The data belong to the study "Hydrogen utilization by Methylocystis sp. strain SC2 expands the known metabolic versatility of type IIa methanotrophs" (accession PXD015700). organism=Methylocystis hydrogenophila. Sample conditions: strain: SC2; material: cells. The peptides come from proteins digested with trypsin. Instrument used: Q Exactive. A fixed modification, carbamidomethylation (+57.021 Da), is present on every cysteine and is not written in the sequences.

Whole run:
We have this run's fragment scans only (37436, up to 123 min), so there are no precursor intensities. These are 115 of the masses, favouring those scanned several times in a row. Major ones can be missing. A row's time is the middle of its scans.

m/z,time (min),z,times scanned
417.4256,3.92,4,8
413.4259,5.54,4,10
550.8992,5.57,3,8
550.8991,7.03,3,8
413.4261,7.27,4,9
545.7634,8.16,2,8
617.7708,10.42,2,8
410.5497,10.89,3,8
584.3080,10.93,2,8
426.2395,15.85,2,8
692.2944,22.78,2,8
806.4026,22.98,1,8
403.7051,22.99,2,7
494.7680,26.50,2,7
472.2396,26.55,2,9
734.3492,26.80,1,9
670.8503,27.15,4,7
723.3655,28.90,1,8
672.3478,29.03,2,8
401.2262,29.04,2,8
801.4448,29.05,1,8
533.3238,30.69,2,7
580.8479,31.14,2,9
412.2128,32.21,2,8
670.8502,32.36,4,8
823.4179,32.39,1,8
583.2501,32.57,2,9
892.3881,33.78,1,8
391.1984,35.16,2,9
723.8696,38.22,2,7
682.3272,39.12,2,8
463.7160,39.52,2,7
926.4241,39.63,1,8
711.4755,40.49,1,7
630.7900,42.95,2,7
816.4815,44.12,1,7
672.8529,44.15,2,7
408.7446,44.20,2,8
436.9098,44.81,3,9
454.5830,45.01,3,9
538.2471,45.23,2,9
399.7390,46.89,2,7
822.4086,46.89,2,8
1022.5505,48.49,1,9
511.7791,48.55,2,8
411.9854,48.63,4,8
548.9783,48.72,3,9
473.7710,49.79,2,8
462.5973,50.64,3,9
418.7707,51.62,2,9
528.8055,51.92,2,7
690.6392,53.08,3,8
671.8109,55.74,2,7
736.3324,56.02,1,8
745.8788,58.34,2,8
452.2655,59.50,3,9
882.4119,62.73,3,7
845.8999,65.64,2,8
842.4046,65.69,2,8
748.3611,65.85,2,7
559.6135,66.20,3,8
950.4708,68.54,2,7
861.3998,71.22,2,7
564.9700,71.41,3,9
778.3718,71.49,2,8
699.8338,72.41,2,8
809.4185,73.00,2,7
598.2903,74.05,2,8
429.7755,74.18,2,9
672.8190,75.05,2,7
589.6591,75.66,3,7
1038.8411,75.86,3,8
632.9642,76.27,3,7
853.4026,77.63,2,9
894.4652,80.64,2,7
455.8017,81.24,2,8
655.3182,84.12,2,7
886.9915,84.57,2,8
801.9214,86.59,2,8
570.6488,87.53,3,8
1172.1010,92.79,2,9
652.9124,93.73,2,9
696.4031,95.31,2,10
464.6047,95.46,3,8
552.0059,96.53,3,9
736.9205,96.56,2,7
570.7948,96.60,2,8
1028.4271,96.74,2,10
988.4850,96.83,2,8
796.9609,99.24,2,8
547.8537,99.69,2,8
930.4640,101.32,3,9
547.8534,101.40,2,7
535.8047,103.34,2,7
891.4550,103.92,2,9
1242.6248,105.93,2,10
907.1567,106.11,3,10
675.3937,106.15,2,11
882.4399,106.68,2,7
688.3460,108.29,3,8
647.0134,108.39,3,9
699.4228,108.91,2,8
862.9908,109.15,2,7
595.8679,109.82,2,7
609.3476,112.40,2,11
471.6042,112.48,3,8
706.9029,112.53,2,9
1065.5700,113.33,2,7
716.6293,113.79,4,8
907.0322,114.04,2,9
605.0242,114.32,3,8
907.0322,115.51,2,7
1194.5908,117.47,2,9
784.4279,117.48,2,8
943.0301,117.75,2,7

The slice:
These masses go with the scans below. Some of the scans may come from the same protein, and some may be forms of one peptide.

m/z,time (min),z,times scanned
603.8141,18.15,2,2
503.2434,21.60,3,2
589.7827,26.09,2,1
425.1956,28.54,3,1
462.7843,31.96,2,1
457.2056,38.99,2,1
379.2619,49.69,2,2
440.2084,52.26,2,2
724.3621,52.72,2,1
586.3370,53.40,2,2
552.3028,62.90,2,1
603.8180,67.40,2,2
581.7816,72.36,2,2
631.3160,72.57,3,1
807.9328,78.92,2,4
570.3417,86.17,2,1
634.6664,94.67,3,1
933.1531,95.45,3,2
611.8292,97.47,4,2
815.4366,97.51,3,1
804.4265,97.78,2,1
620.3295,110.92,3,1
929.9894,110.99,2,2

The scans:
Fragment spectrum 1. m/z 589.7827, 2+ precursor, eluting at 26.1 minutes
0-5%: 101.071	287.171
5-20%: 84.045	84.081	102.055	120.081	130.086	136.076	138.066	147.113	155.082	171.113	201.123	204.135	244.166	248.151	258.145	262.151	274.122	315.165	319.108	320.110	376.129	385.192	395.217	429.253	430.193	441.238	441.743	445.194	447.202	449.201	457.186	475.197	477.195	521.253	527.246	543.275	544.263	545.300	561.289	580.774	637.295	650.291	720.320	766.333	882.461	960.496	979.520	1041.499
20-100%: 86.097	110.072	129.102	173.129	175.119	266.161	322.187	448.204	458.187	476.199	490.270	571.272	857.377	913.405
Possible peptides:
#1 HKFEEADFR (confident, 99%)
Marked peaks: 175.119 is y1, 322.187 is y2, 637.295 is y5, 766.333 is y6, 913.405 is y7, 1041.499 is y8, 521.253 is y8(2+), 266.161 is b2, 857.377 is b7, 448.204 is y7-H2O(2+), 248.151 is b2-H2O, 395.217 is b3-H2O, 580.774 is p-H2O(2+), 477.195 is int. FEEA, 84.045 is immonium E-H2O, 84.081 is immonium K-NH3, 102.055 is immonium E, 110.072 is immonium H, 120.081 is immonium F

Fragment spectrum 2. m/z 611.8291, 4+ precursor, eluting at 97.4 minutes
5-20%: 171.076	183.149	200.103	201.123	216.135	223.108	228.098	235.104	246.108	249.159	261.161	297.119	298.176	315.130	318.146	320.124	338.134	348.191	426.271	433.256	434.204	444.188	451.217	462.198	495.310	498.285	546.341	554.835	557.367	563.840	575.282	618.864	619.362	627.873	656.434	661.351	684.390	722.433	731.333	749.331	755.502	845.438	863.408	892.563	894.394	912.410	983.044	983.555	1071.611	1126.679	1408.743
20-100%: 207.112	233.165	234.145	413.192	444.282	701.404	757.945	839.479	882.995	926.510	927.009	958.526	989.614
Possible peptides:
#1 SGTSFLSSYIFQHPHVVLPLSK (confident, 99%)
Marked peaks: 234.145 is y2, 444.282 is y4, 557.367 is y5, 656.434 is y6, 755.502 is y7, 892.563 is y8, 989.614 is y9, 495.310 is y9(2+), 1126.679 is y10, 563.840 is y10(2+), 627.873 is y11(2+), 701.404 is y12(2+), 757.945 is y13(2+), 839.479 is y14(2+), 882.995 is y15(2+), 926.510 is y16(2+), 983.044 is y17(2+), 246.108 is b3, 216.135 is y2-H2O, 426.271 is y4-H2O, 554.835 is y10-H2O(2+), 618.864 is y11-H2O(2+), 619.362 is y11-NH3(2+), 228.098 is b3-H2O, 315.130 is b4-H2O, 462.198 is b5-H2O, 575.282 is b6-H2O, 912.410 is b9-H2O, 201.123 is int. LS, 233.165 is int. FL-CO, 261.161 is int. FL, 298.176 is int. PLS, 320.124 is int. SSY-H2O, 338.134 is int. SSY, 348.191 is int. SFL, 413.192 is int. FQH, 433.256 is int. PHVV, 451.217 is int. LSSY, 546.341 is int. PHVVL, 927.009 is y16(2+) iso1, 983.555 is y17(2+) iso1

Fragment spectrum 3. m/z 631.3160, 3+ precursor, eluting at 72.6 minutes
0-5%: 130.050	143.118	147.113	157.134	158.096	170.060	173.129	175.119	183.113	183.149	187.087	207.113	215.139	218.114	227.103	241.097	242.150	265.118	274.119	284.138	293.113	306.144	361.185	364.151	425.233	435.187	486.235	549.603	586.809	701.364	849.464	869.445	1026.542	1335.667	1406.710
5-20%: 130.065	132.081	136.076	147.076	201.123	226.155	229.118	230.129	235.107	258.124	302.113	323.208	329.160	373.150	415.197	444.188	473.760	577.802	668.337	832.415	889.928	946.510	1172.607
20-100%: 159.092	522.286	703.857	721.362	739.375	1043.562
Possible peptides:
#1 IDWAAYEPPKPSFSGAR (confident, 99%)
Marked peaks: 175.119 is y1, 721.362 is y7, 361.185 is y7(2+), 849.464 is y8, 425.233 is y8(2+), 946.510 is y9, 473.760 is y9(2+), 1043.562 is y10, 522.286 is y10(2+), 1172.607 is y11, 586.809 is y11(2+), 1335.667 is y12, 668.337 is y12(2+), 1406.710 is y13, 703.857 is y13(2+), 739.375 is y14(2+), 832.415 is y15(2+), 889.928 is y16(2+), 229.118 is b2, 415.197 is b3, 486.235 is b4, 1026.542 is y10-NH3, 577.802 is y11-H2O(2+), 201.123 is a2, 207.113 is int. AY-CO, 226.155 is int. PK, 227.103 is int. EP, 230.129 is int. WA-CO, 235.107 is int. AY, 258.124 is int. WA, 265.118 is int. YE-CO, 274.119 is int. DW-CO, 293.113 is int. YE, 302.113 is int. DW, 306.144 is int. AAY, 323.208 is int. PPK, 329.160 is int. WAA, 364.151 is int. AYE, 373.150 is int. DWA, 435.187 is int. AAYE, 444.188 is int. DWAA, 136.076 is immonium Y, 159.092 is immonium W

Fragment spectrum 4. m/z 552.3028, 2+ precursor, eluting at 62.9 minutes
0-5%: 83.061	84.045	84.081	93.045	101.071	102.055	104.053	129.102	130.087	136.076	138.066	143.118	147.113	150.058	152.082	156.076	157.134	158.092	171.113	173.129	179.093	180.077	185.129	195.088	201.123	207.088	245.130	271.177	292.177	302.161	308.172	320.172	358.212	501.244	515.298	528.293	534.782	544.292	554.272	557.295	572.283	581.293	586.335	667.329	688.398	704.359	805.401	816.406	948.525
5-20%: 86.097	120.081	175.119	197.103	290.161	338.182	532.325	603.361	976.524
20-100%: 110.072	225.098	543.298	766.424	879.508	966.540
Possible peptides:
#1 HSIYAPFLR (confident, 99%)
Marked peaks: 175.119 is y1, 532.325 is y4, 603.361 is y5, 766.424 is y6, 879.508 is y7, 966.540 is y8, 225.098 is b2, 338.182 is b3, 501.244 is b4, 572.283 is b5, 816.406 is b7, 158.092 is y1-NH3, 271.177 is y2-NH3, 515.298 is y4-NH3, 586.335 is y5-NH3, 948.525 is y8-H2O, 207.088 is b2-H2O, 320.172 is b3-H2O, 554.272 is b5-H2O, 197.103 is a2, 544.292 is a5, 543.298 is p-H2O(2+), 173.129 is int. SI-CO, 201.123 is int. SI, 245.130 is int. PF, 358.212 is int. PFL, 86.097 is immonium L/I, 110.072 is immonium H, 120.081 is immonium F, 136.076 is immonium Y

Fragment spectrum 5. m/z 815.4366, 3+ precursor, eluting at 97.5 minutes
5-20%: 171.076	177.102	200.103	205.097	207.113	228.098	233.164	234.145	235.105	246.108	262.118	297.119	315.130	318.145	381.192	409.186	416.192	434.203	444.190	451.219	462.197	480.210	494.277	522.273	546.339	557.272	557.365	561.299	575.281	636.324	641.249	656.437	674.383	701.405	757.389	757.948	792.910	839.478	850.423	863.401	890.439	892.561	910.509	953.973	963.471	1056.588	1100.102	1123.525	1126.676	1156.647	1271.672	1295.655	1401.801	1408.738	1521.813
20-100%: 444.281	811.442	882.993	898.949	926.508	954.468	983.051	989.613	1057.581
The same neutral mass as scan 2, in a different charge state and at about the same time. Recurring here: that scan's y9, y10, y12(2+), y13(2+), y14(2+), y15(2+), y16(2+) and y17(2+).
Possible peptides:
#1 SGTSFLSSYIFQHPHVVLPLSK (confident, 99%)
Marked peaks: 234.145 is y2, 444.281 is y4, 557.365 is y5, 656.437 is y6, 892.561 is y8, 989.613 is y9, 1126.676 is y10, 1401.801 is y12, 701.405 is y12(2+), 757.948 is y13(2+), 839.478 is y14(2+), 882.993 is y15(2+), 926.508 is y16(2+), 983.051 is y17(2+), 1056.588 is y18(2+), 1100.102 is y19(2+), 246.108 is b3, 480.210 is b5, 228.098 is b3-H2O, 315.130 is b4-H2O, 462.197 is b5-H2O, 575.281 is b6-H2O, 451.219 is int. LSSY, 546.339 is int. PHVVL
Apparently also in the isolation window: GFGFIQPDAGGQDVFVHISAVER (3+, m/z 816.08): 205.097 is b2, 262.118 is b3, 409.186 is b4, 522.273 is b5, 561.299 is y5, 674.383 is y6, 811.442 is y7, 910.509 is y8, 1057.581 is y9, 1156.647 is y10, 1271.672 is y11

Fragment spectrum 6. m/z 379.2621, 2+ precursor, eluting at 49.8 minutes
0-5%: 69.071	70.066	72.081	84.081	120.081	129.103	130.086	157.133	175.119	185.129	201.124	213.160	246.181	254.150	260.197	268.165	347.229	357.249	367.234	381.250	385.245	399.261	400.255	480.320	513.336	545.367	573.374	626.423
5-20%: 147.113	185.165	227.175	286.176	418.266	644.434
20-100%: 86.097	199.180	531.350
Possible peptides:
#1 ILLATVK (confident, 99%)
Marked peaks: 147.113 is y1, 246.181 is y2, 347.229 is y3, 418.266 is y4, 531.350 is y5, 644.434 is y6, 227.175 is b2, 129.103 is y1-H2O, 130.086 is y1-NH3, 400.255 is y4-H2O, 201.124 is y4-NH3(2+), 513.336 is y5-H2O, 626.423 is y6-H2O, 199.180 is a2, 157.133 is int. LA-CO, 185.129 is int. LA, 268.165 is int. LAT-H2O, 286.176 is int. LAT, 385.245 is int. LATV, 399.261 is int. LLAT, 72.081 is immonium V, 84.081 is immonium K-NH3, 86.097 is immonium L/I

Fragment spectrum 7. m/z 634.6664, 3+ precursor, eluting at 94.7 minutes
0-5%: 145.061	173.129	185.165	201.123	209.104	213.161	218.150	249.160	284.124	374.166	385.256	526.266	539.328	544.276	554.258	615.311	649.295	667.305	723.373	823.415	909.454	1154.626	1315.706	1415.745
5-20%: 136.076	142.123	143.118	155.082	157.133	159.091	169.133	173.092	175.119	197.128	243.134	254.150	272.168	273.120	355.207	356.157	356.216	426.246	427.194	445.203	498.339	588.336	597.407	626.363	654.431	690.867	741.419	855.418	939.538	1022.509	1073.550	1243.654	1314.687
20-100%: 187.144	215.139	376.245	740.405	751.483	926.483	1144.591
Possible peptides:
#1 TLSGQTAVAFWNSLAHAK (confident, 99%)
Marked peaks: 218.150 is y2, 355.207 is y3, 426.246 is y4, 539.328 is y5, 626.363 is y6, 740.405 is y7, 926.483 is y8, 1073.550 is y9, 1144.591 is y10, 1243.654 is y11, 1314.687 is y12, 1415.745 is y13, 215.139 is b2, 201.123 is y2-NH3, 723.373 is y7-NH3, 909.454 is y8-NH3, 197.128 is b2-H2O, 187.144 is a2, 145.061 is int. SG, 155.082 is int. TA-H2O, 173.092 is int. TA, 209.104 is int. AH, 273.120 is int. SGQ, 374.166 is int. SGQT, 159.091 is immonium W

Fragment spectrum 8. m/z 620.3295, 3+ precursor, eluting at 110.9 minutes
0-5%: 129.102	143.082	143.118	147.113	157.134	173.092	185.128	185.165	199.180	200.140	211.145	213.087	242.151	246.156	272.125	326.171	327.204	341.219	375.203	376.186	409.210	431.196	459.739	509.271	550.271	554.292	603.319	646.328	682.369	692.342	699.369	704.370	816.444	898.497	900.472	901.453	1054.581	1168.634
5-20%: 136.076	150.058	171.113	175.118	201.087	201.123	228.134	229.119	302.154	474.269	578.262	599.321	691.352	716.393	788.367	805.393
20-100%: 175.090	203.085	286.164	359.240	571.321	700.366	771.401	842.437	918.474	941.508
Possible peptides:
#1 AMVEFLNLVAAEPDIAR (confident, 99%)
Marked peaks: 175.118 is y1, 246.156 is y2, 359.240 is y3, 474.269 is y4, 571.321 is y5, 286.164 is y5(2+), 700.366 is y6, 771.401 is y7, 842.437 is y8, 941.508 is y9, 1054.581 is y10, 1168.634 is y11, 203.085 is b2, 302.154 is b3, 431.196 is b4, 578.262 is b5, 691.352 is b6, 805.393 is b7, 918.474 is b8, 554.292 is y5-NH3, 788.367 is b7-NH3, 900.472 is b8-H2O, 901.453 is b8-NH3, 175.090 is a2, 550.271 is a5, 143.082 is int. AA, 143.118 is int. VA-CO, 157.134 is int. IA-CO, 171.113 is int. VA, 173.092 is int. AE-CO, 185.128 is int. IA, 200.140 is int. LN-CO, 201.087 is int. AE, 201.123 is int. VE-CO, 213.087 is int. PD, 228.134 is int. LN, 229.119 is int. VE, 242.151 is int. VAA, 272.125 is int. AAE, 326.171 is int. PDI, 327.204 is int. NLV, 341.219 is int. LNL, 375.203 is int. FLN, 376.186 is int. VEF

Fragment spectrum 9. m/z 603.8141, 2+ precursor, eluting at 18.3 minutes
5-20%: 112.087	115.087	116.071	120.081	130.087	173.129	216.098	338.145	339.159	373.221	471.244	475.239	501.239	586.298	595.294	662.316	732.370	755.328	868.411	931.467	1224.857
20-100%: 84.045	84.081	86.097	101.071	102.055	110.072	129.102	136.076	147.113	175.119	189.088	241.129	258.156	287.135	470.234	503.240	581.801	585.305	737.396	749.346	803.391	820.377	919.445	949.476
Possible peptides:
#1 TRPDYVAQTR (confident, 99%)
Marked peaks: 175.119 is y1, 737.396 is y6, 949.476 is y8, 475.239 is y8(2+), 258.156 is b2, 470.234 is b4, 732.370 is b6, 931.467 is b8, 241.129 is b2-NH3, 595.294 is p-NH3(2+), 84.045 is immonium Q-NH3, 101.071 is immonium Q, 112.087 is immonium R-NH3, 136.076 is immonium Y

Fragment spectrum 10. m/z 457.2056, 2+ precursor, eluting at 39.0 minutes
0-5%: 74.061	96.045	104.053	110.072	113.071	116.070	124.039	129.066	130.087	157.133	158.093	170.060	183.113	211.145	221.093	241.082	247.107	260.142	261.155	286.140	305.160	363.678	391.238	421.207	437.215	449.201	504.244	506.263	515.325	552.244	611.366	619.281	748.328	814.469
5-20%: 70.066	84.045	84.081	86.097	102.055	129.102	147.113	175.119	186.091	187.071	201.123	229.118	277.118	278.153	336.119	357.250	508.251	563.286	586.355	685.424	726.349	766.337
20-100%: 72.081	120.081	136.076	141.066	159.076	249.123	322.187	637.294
Compared with scan 1, this peptide measures about 265.15 Da lighter. Shared peaks include that scan's y1, y2, y5 and y6.
Possible peptides:
#1 FEEADFR (confident, 99%)
Marked peaks: 175.119 is y1, 322.187 is y2, 437.215 is y3, 508.251 is y4, 637.294 is y5, 766.337 is y6, 277.118 is b2, 158.093 is y1-NH3, 305.160 is y2-NH3, 619.281 is y5-H2O, 748.328 is y6-H2O, 249.123 is a2, 159.076 is int. AD-CO, 187.071 is int. AD, 84.045 is immonium E-H2O, 102.055 is immonium E, 120.081 is immonium F

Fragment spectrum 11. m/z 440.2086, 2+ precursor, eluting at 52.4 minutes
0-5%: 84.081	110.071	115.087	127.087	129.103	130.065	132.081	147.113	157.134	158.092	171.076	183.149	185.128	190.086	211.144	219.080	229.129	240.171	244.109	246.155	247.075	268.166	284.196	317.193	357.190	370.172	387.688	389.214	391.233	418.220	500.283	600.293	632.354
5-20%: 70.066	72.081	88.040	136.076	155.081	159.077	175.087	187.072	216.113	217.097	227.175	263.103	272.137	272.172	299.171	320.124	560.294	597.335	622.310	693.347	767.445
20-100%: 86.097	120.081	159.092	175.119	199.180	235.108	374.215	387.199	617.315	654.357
Possible peptides: unidentified

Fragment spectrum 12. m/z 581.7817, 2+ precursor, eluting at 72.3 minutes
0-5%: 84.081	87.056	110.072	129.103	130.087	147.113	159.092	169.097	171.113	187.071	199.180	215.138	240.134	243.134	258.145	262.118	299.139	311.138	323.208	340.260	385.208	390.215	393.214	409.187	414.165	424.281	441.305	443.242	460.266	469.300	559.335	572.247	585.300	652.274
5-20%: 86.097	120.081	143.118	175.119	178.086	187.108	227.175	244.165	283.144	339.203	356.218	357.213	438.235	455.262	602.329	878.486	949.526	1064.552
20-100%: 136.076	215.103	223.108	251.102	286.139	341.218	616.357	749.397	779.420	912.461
Possible peptides:
#1 SYYFFNPPK (confident, 99%)
Marked peaks: 147.113 is y1, 244.165 is y2, 341.218 is y3, 455.262 is y4, 602.329 is y5, 749.397 is y6, 912.461 is y7, 251.102 is b2, 414.165 is b3, 129.103 is y1-H2O, 130.087 is y1-NH3, 323.208 is y3-H2O, 438.235 is y4-NH3, 585.300 is y5-NH3, 223.108 is a2, 262.118 is int. FN, 283.144 is int. YF-CO, 311.138 is int. YF, 409.187 is int. FFN, 572.247 is int. YFFN, 84.081 is immonium K-NH3, 87.056 is immonium N, 120.081 is immonium F, 136.076 is immonium Y

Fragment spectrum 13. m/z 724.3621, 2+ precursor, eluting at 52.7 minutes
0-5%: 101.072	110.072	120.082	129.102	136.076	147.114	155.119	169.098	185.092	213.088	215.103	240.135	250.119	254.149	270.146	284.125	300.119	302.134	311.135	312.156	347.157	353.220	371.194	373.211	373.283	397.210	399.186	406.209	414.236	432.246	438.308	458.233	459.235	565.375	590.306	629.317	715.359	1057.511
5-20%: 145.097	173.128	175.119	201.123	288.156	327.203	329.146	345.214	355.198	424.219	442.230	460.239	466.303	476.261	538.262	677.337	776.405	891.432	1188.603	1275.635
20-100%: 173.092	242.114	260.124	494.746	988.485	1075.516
Possible peptides:
#1 TASISPDVSNPGFR (confident, 99%)
Marked peaks: 175.119 is y1, 476.261 is y4, 590.306 is y5, 677.337 is y6, 776.405 is y7, 891.432 is y8, 988.485 is y9, 494.746 is y9(2+), 1075.516 is y10, 538.262 is y10(2+), 1188.603 is y11, 1275.635 is y12, 173.092 is b2, 260.124 is b3, 373.211 is b4, 460.239 is b5, 459.235 is y4-NH3, 1057.511 is y10-H2O, 629.317 is y12-H2O(2+), 242.114 is b3-H2O, 355.198 is b4-H2O, 442.230 is b5-H2O, 145.097 is a2, 345.214 is a4, 432.246 is a5, 715.359 is p-H2O(2+), 173.128 is int. SI-CO, 185.092 is int. SP, 201.123 is int. SI, 213.088 is int. PD, 215.103 is int. DV, 270.146 is int. SIS-H2O, 284.125 is int. DVS-H2O, 288.156 is int. SIS, 300.119 is int. SPD, 302.134 is int. DVS, 312.156 is int. PDV, 399.186 is int. SPDV, 120.082 is immonium F

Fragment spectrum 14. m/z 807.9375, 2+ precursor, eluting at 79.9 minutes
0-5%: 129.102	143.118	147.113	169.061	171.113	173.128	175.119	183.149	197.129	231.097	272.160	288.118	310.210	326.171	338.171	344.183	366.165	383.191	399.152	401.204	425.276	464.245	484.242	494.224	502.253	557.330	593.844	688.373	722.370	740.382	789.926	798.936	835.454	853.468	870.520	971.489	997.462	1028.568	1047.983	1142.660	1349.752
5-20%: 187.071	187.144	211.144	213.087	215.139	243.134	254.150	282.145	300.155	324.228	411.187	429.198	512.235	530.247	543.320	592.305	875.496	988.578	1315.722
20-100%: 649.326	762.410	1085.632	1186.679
Possible peptides: unknown

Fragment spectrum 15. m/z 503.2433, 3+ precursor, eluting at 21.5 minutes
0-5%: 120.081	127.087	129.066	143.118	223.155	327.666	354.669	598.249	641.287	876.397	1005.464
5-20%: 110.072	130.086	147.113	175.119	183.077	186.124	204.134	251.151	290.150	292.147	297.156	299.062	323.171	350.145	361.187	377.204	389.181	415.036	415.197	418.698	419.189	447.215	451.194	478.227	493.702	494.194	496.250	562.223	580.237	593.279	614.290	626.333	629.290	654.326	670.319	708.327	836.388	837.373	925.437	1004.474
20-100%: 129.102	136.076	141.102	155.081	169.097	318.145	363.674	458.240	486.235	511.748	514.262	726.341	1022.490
Possible peptides:
#1 PAPGYPAQPDHTEK (confident, 99%)
Marked peaks: 147.113 is y1, 377.204 is y3, 514.262 is y4, 629.290 is y5, 726.341 is y6, 363.674 is y6(2+), 925.437 is y8, 1022.490 is y9, 511.748 is y9(2+), 593.279 is y10(2+), 670.319 is y12(2+), 447.215 is y12(3+), 169.097 is b2, 323.171 is b4, 486.235 is b5, 654.326 is b7, 129.102 is y1-H2O, 130.086 is y1-NH3, 496.250 is y4-H2O, 708.327 is y6-H2O, 354.669 is y6-H2O(2+), 836.388 is y7-H2O, 837.373 is y7-NH3, 418.698 is y7-H2O(2+), 419.189 is y7-NH3(2+), 1004.474 is y9-H2O, 1005.464 is y9-NH3, 141.102 is a2, 458.240 is a5, 626.333 is a7, 127.087 is int. PG-CO, 155.081 is int. PG, 297.156 is int. PAQ, 318.145 is int. PGY, 350.145 is int. PDH, 389.181 is int. APGY, 415.197 is int. PGYP, 451.194 is int. PDHT, 580.237 is int. PDHTE, 614.290 is int. PGYPAQ, 110.072 is immonium H, 136.076 is immonium Y

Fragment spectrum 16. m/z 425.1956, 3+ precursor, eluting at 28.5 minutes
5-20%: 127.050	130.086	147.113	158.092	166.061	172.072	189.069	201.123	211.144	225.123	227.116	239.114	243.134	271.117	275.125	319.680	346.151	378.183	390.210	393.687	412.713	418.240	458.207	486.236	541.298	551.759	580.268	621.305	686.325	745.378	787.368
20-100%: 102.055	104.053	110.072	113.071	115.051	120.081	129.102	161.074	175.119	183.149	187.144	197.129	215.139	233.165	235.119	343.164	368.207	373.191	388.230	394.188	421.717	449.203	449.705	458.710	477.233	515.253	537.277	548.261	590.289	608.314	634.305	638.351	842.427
Possible peptides:
#1 GGGMEPHAFSGAR (confident, 99%)
Marked peaks: 175.119 is y1, 390.210 is y4, 537.277 is y5, 608.314 is y6, 745.378 is y7, 373.191 is y7(2+), 842.427 is y8, 421.717 is y8(2+), 486.236 is y9(2+), 551.759 is y10(2+), 580.268 is y11(2+), 115.051 is b2, 172.072 is b3, 158.092 is y1-NH3, 412.713 is y8-H2O(2+), 477.233 is y9-H2O(2+), 102.055 is immonium E, 104.053 is immonium M, 110.072 is immonium H, 120.081 is immonium F

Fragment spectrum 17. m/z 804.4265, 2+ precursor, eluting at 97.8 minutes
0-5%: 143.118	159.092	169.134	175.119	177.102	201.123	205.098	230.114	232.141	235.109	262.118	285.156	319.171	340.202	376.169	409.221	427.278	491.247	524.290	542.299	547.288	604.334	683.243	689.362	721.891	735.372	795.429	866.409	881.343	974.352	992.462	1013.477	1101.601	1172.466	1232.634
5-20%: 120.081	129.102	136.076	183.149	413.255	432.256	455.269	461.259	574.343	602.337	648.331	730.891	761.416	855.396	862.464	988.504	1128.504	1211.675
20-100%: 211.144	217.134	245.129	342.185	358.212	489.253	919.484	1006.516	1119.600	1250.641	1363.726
Possible peptides:
#1 FPIMISGTITDLSGR (confident, 99%)
Marked peaks: 175.119 is y1, 232.141 is y2, 319.171 is y3, 432.256 is y4, 547.288 is y5, 648.331 is y6, 761.416 is y7, 862.464 is y8, 919.484 is y9, 1006.516 is y10, 1119.600 is y11, 1250.641 is y12, 1363.726 is y13, 730.891 is y14(2+), 245.129 is b2, 358.212 is b3, 489.253 is b4, 602.337 is b5, 689.362 is b6, 988.504 is y10-H2O, 1232.634 is y12-H2O, 721.891 is y14-H2O(2+), 340.202 is b3-H2O, 217.134 is a2, 461.259 is a4, 574.343 is a5, 795.429 is p-H2O(2+), 183.149 is int. PI-CO, 201.123 is int. IS, 211.144 is int. PI, 342.185 is int. PIM, 455.269 is int. PIMI, 542.299 is int. PIMIS, 120.081 is immonium F
Apparently also in the isolation window: TPHDEWDYAGINFMMLSEQK (3+, m/z 804.69): 491.247 is y4, 604.334 is y5, 735.372 is y6, 866.409 is y7, 881.343 is b7, 1013.477 is y8, 1172.466 is b10

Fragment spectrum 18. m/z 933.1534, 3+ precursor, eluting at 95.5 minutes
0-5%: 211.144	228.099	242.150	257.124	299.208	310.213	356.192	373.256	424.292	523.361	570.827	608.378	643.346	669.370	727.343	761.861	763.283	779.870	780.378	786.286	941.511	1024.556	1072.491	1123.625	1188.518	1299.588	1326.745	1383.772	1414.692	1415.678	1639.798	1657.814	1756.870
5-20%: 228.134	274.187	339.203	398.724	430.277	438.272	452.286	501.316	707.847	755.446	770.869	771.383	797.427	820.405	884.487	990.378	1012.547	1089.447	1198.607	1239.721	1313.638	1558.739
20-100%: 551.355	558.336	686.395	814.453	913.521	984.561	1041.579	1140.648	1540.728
Possible peptides: no reliable match

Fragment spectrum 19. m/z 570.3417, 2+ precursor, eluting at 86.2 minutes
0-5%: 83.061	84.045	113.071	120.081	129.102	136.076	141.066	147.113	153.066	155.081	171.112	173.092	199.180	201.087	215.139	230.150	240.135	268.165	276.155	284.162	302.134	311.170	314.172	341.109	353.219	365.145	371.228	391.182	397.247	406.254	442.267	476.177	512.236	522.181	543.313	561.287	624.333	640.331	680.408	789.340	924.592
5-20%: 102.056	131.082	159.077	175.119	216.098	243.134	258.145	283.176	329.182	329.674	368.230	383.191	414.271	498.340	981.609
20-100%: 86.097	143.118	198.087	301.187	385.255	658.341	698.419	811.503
Possible peptides: not identified

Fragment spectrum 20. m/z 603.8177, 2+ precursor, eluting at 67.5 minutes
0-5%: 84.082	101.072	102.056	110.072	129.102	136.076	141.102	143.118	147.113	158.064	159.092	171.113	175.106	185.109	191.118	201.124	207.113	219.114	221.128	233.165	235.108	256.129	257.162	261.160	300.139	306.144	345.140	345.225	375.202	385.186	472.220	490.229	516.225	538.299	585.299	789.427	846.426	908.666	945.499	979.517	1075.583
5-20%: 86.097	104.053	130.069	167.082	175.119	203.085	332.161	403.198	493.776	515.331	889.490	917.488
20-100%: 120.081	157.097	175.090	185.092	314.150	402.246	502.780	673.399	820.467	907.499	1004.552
Possible peptides:
#1 MAPSFASIGAVR (confident, 99%)
Marked peaks: 175.119 is y1, 345.225 is y3, 402.246 is y4, 515.331 is y5, 673.399 is y7, 820.467 is y8, 907.499 is y9, 1004.552 is y10, 502.780 is y10(2+), 1075.583 is y11, 538.299 is y11(2+), 203.085 is b2, 300.139 is b3, 257.162 is y2-NH3, 889.490 is y9-H2O, 493.776 is y10-H2O(2+), 516.225 is b5-H2O, 175.090 is a2, 143.118 is int. IG-CO, 157.097 is int. PS-CO, 167.082 is int. PS-H2O, 171.113 is int. IG, 185.092 is int. PS, 191.118 is int. FA-CO, 201.124 is int. SI, 207.113 is int. SF-CO, 219.114 is int. FA, 235.108 is int. SF, 256.129 is int. APS, 306.144 is int. SFA, 314.150 is int. PSF-H2O, 332.161 is int. PSF, 403.198 is int. APSF, 490.229 is int. PSFAS, 86.097 is immonium L/I, 104.053 is immonium M, 120.081 is immonium F

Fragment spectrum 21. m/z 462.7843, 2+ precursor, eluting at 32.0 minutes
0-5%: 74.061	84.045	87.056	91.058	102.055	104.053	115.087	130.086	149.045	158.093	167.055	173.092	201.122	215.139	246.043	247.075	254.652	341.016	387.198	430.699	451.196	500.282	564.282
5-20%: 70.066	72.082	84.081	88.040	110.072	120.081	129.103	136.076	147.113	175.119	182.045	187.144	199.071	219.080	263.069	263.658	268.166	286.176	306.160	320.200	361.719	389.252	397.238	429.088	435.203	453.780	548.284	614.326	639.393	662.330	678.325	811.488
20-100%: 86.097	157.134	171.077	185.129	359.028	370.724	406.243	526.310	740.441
Possible peptides:
#1 IATLHTLR (confident, 99%)
Marked peaks: 175.119 is y1, 389.252 is y3, 526.310 is y4, 263.658 is y4(2+), 639.393 is y5, 320.200 is y5(2+), 740.441 is y6, 370.724 is y6(2+), 406.243 is y7(2+), 185.129 is b2, 286.176 is b3, 158.093 is y1-NH3, 254.652 is y4-H2O(2+), 361.719 is y6-H2O(2+), 397.238 is y7-H2O(2+), 268.166 is b3-H2O, 157.134 is a2, 453.780 is p-H2O(2+), 173.092 is int. AT, 187.144 is int. TL-CO, 215.139 is int. TL, 74.061 is immonium T, 86.097 is immonium L/I, 110.072 is immonium H

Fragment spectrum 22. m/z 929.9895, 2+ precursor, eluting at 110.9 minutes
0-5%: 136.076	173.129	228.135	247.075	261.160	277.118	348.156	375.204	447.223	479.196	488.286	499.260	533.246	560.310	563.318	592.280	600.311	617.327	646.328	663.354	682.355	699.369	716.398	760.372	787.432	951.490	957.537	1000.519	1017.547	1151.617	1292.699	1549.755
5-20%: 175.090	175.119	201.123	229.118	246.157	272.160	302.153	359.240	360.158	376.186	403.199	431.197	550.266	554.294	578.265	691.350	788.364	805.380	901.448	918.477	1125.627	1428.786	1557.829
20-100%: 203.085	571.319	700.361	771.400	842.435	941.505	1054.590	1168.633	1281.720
The same neutral mass as scan 8, at another charge and at about the same time. The peaks in common include that scan's y3, y5, y6, y7, y8, y9, y10 and y11.
Possible peptides:
#1 AMVEFLNLVAAEPDIAR (confident, 99%)
Marked peaks: 175.119 is y1, 246.157 is y2, 359.240 is y3, 571.319 is y5, 700.361 is y6, 771.400 is y7, 842.435 is y8, 941.505 is y9, 1054.590 is y10, 1168.633 is y11, 1281.720 is y12, 1428.786 is y13, 1557.829 is y14, 203.085 is b2, 302.153 is b3, 431.197 is b4, 578.265 is b5, 691.350 is b6, 918.477 is b8, 1017.547 is b9, 554.294 is y5-NH3, 682.355 is y6-H2O, 1151.617 is y11-NH3, 788.364 is b7-NH3, 901.448 is b8-NH3, 1000.519 is b9-NH3, 175.090 is a2, 403.199 is a4, 550.266 is a5, 663.354 is a6, 201.123 is int. VE-CO, 228.135 is int. LN, 229.118 is int. VE, 261.160 is int. FL, 277.118 is int. EF, 360.158 is int. MVE, 375.204 is int. FLN, 376.186 is int. VEF, 488.286 is int. FLNL

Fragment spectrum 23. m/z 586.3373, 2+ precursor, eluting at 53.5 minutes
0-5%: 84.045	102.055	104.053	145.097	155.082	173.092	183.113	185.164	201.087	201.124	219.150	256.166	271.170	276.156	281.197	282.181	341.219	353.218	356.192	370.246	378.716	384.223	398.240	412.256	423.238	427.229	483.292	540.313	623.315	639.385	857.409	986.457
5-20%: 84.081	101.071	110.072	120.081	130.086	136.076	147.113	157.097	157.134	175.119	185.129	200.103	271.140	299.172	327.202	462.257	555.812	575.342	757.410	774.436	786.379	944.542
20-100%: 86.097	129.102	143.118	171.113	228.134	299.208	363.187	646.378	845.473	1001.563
Possible peptides: unassigned

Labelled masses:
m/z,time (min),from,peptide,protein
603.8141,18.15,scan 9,TRPDYVAQTR,metH
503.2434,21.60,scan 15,PAPGYPAQPDHTEK,metH
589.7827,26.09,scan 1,HKFEEADFR,metH
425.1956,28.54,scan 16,GGGMEPHAFSGAR,Sulfotransferase domain-containing protein (A0ABX6EKG1)
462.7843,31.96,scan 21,IATLHTLR,metH
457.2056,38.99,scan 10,FEEADFR,metH
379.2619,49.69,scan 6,ILLATVK,metH
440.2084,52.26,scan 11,unknown,-
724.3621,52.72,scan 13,TASISPDVSNPGFR,metH
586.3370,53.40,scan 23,unknown,-
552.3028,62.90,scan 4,HSIYAPFLR,Sulfotransferase domain-containing protein (A0ABX6EKG1)
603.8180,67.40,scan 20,MAPSFASIGAVR,Sulfotransferase domain-containing protein (A0ABX6EKG1)
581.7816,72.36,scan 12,SYYFFNPPK,Sulfotransferase domain-containing protein (A0ABX6EKG1)
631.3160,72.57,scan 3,IDWAAYEPPKPSFSGAR,a variant or close relative of metH
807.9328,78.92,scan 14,unknown,-
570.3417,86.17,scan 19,unknown,-
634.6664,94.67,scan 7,TLSGQTAVAFWNSLAHAK,metH
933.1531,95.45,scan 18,unknown,-
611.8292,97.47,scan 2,SGTSFLSSYIFQHPHVVLPLSK,Sulfotransferase domain-containing protein (A0ABX6EKG1)
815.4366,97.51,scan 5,SGTSFLSSYIFQHPHVVLPLSK,Sulfotransferase domain-containing protein (A0ABX6EKG1)
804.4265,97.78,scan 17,FPIMISGTITDLSGR,metH
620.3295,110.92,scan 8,AMVEFLNLVAAEPDIAR,metH
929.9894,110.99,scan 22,AMVEFLNLVAAEPDIAR,metH

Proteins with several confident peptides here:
- Scans 1, 3, 6, 7, 8, 9, 10, 13, 15, 17, 21 and 22: 11 peptides of Methionine synthase (metH, A0ABX6EIT0, Methylocystis rosea) or of its close relatives.
- Scans 2, 4, 5, 12, 16 and 20: 5 peptides of Sulfotransferase domain-containing protein (F7D13_10740, A0ABX6EKG1, Methylocystis rosea). These scans cover residues 58-66, 80-113, 222-234 and 240-248 of its 336 residues.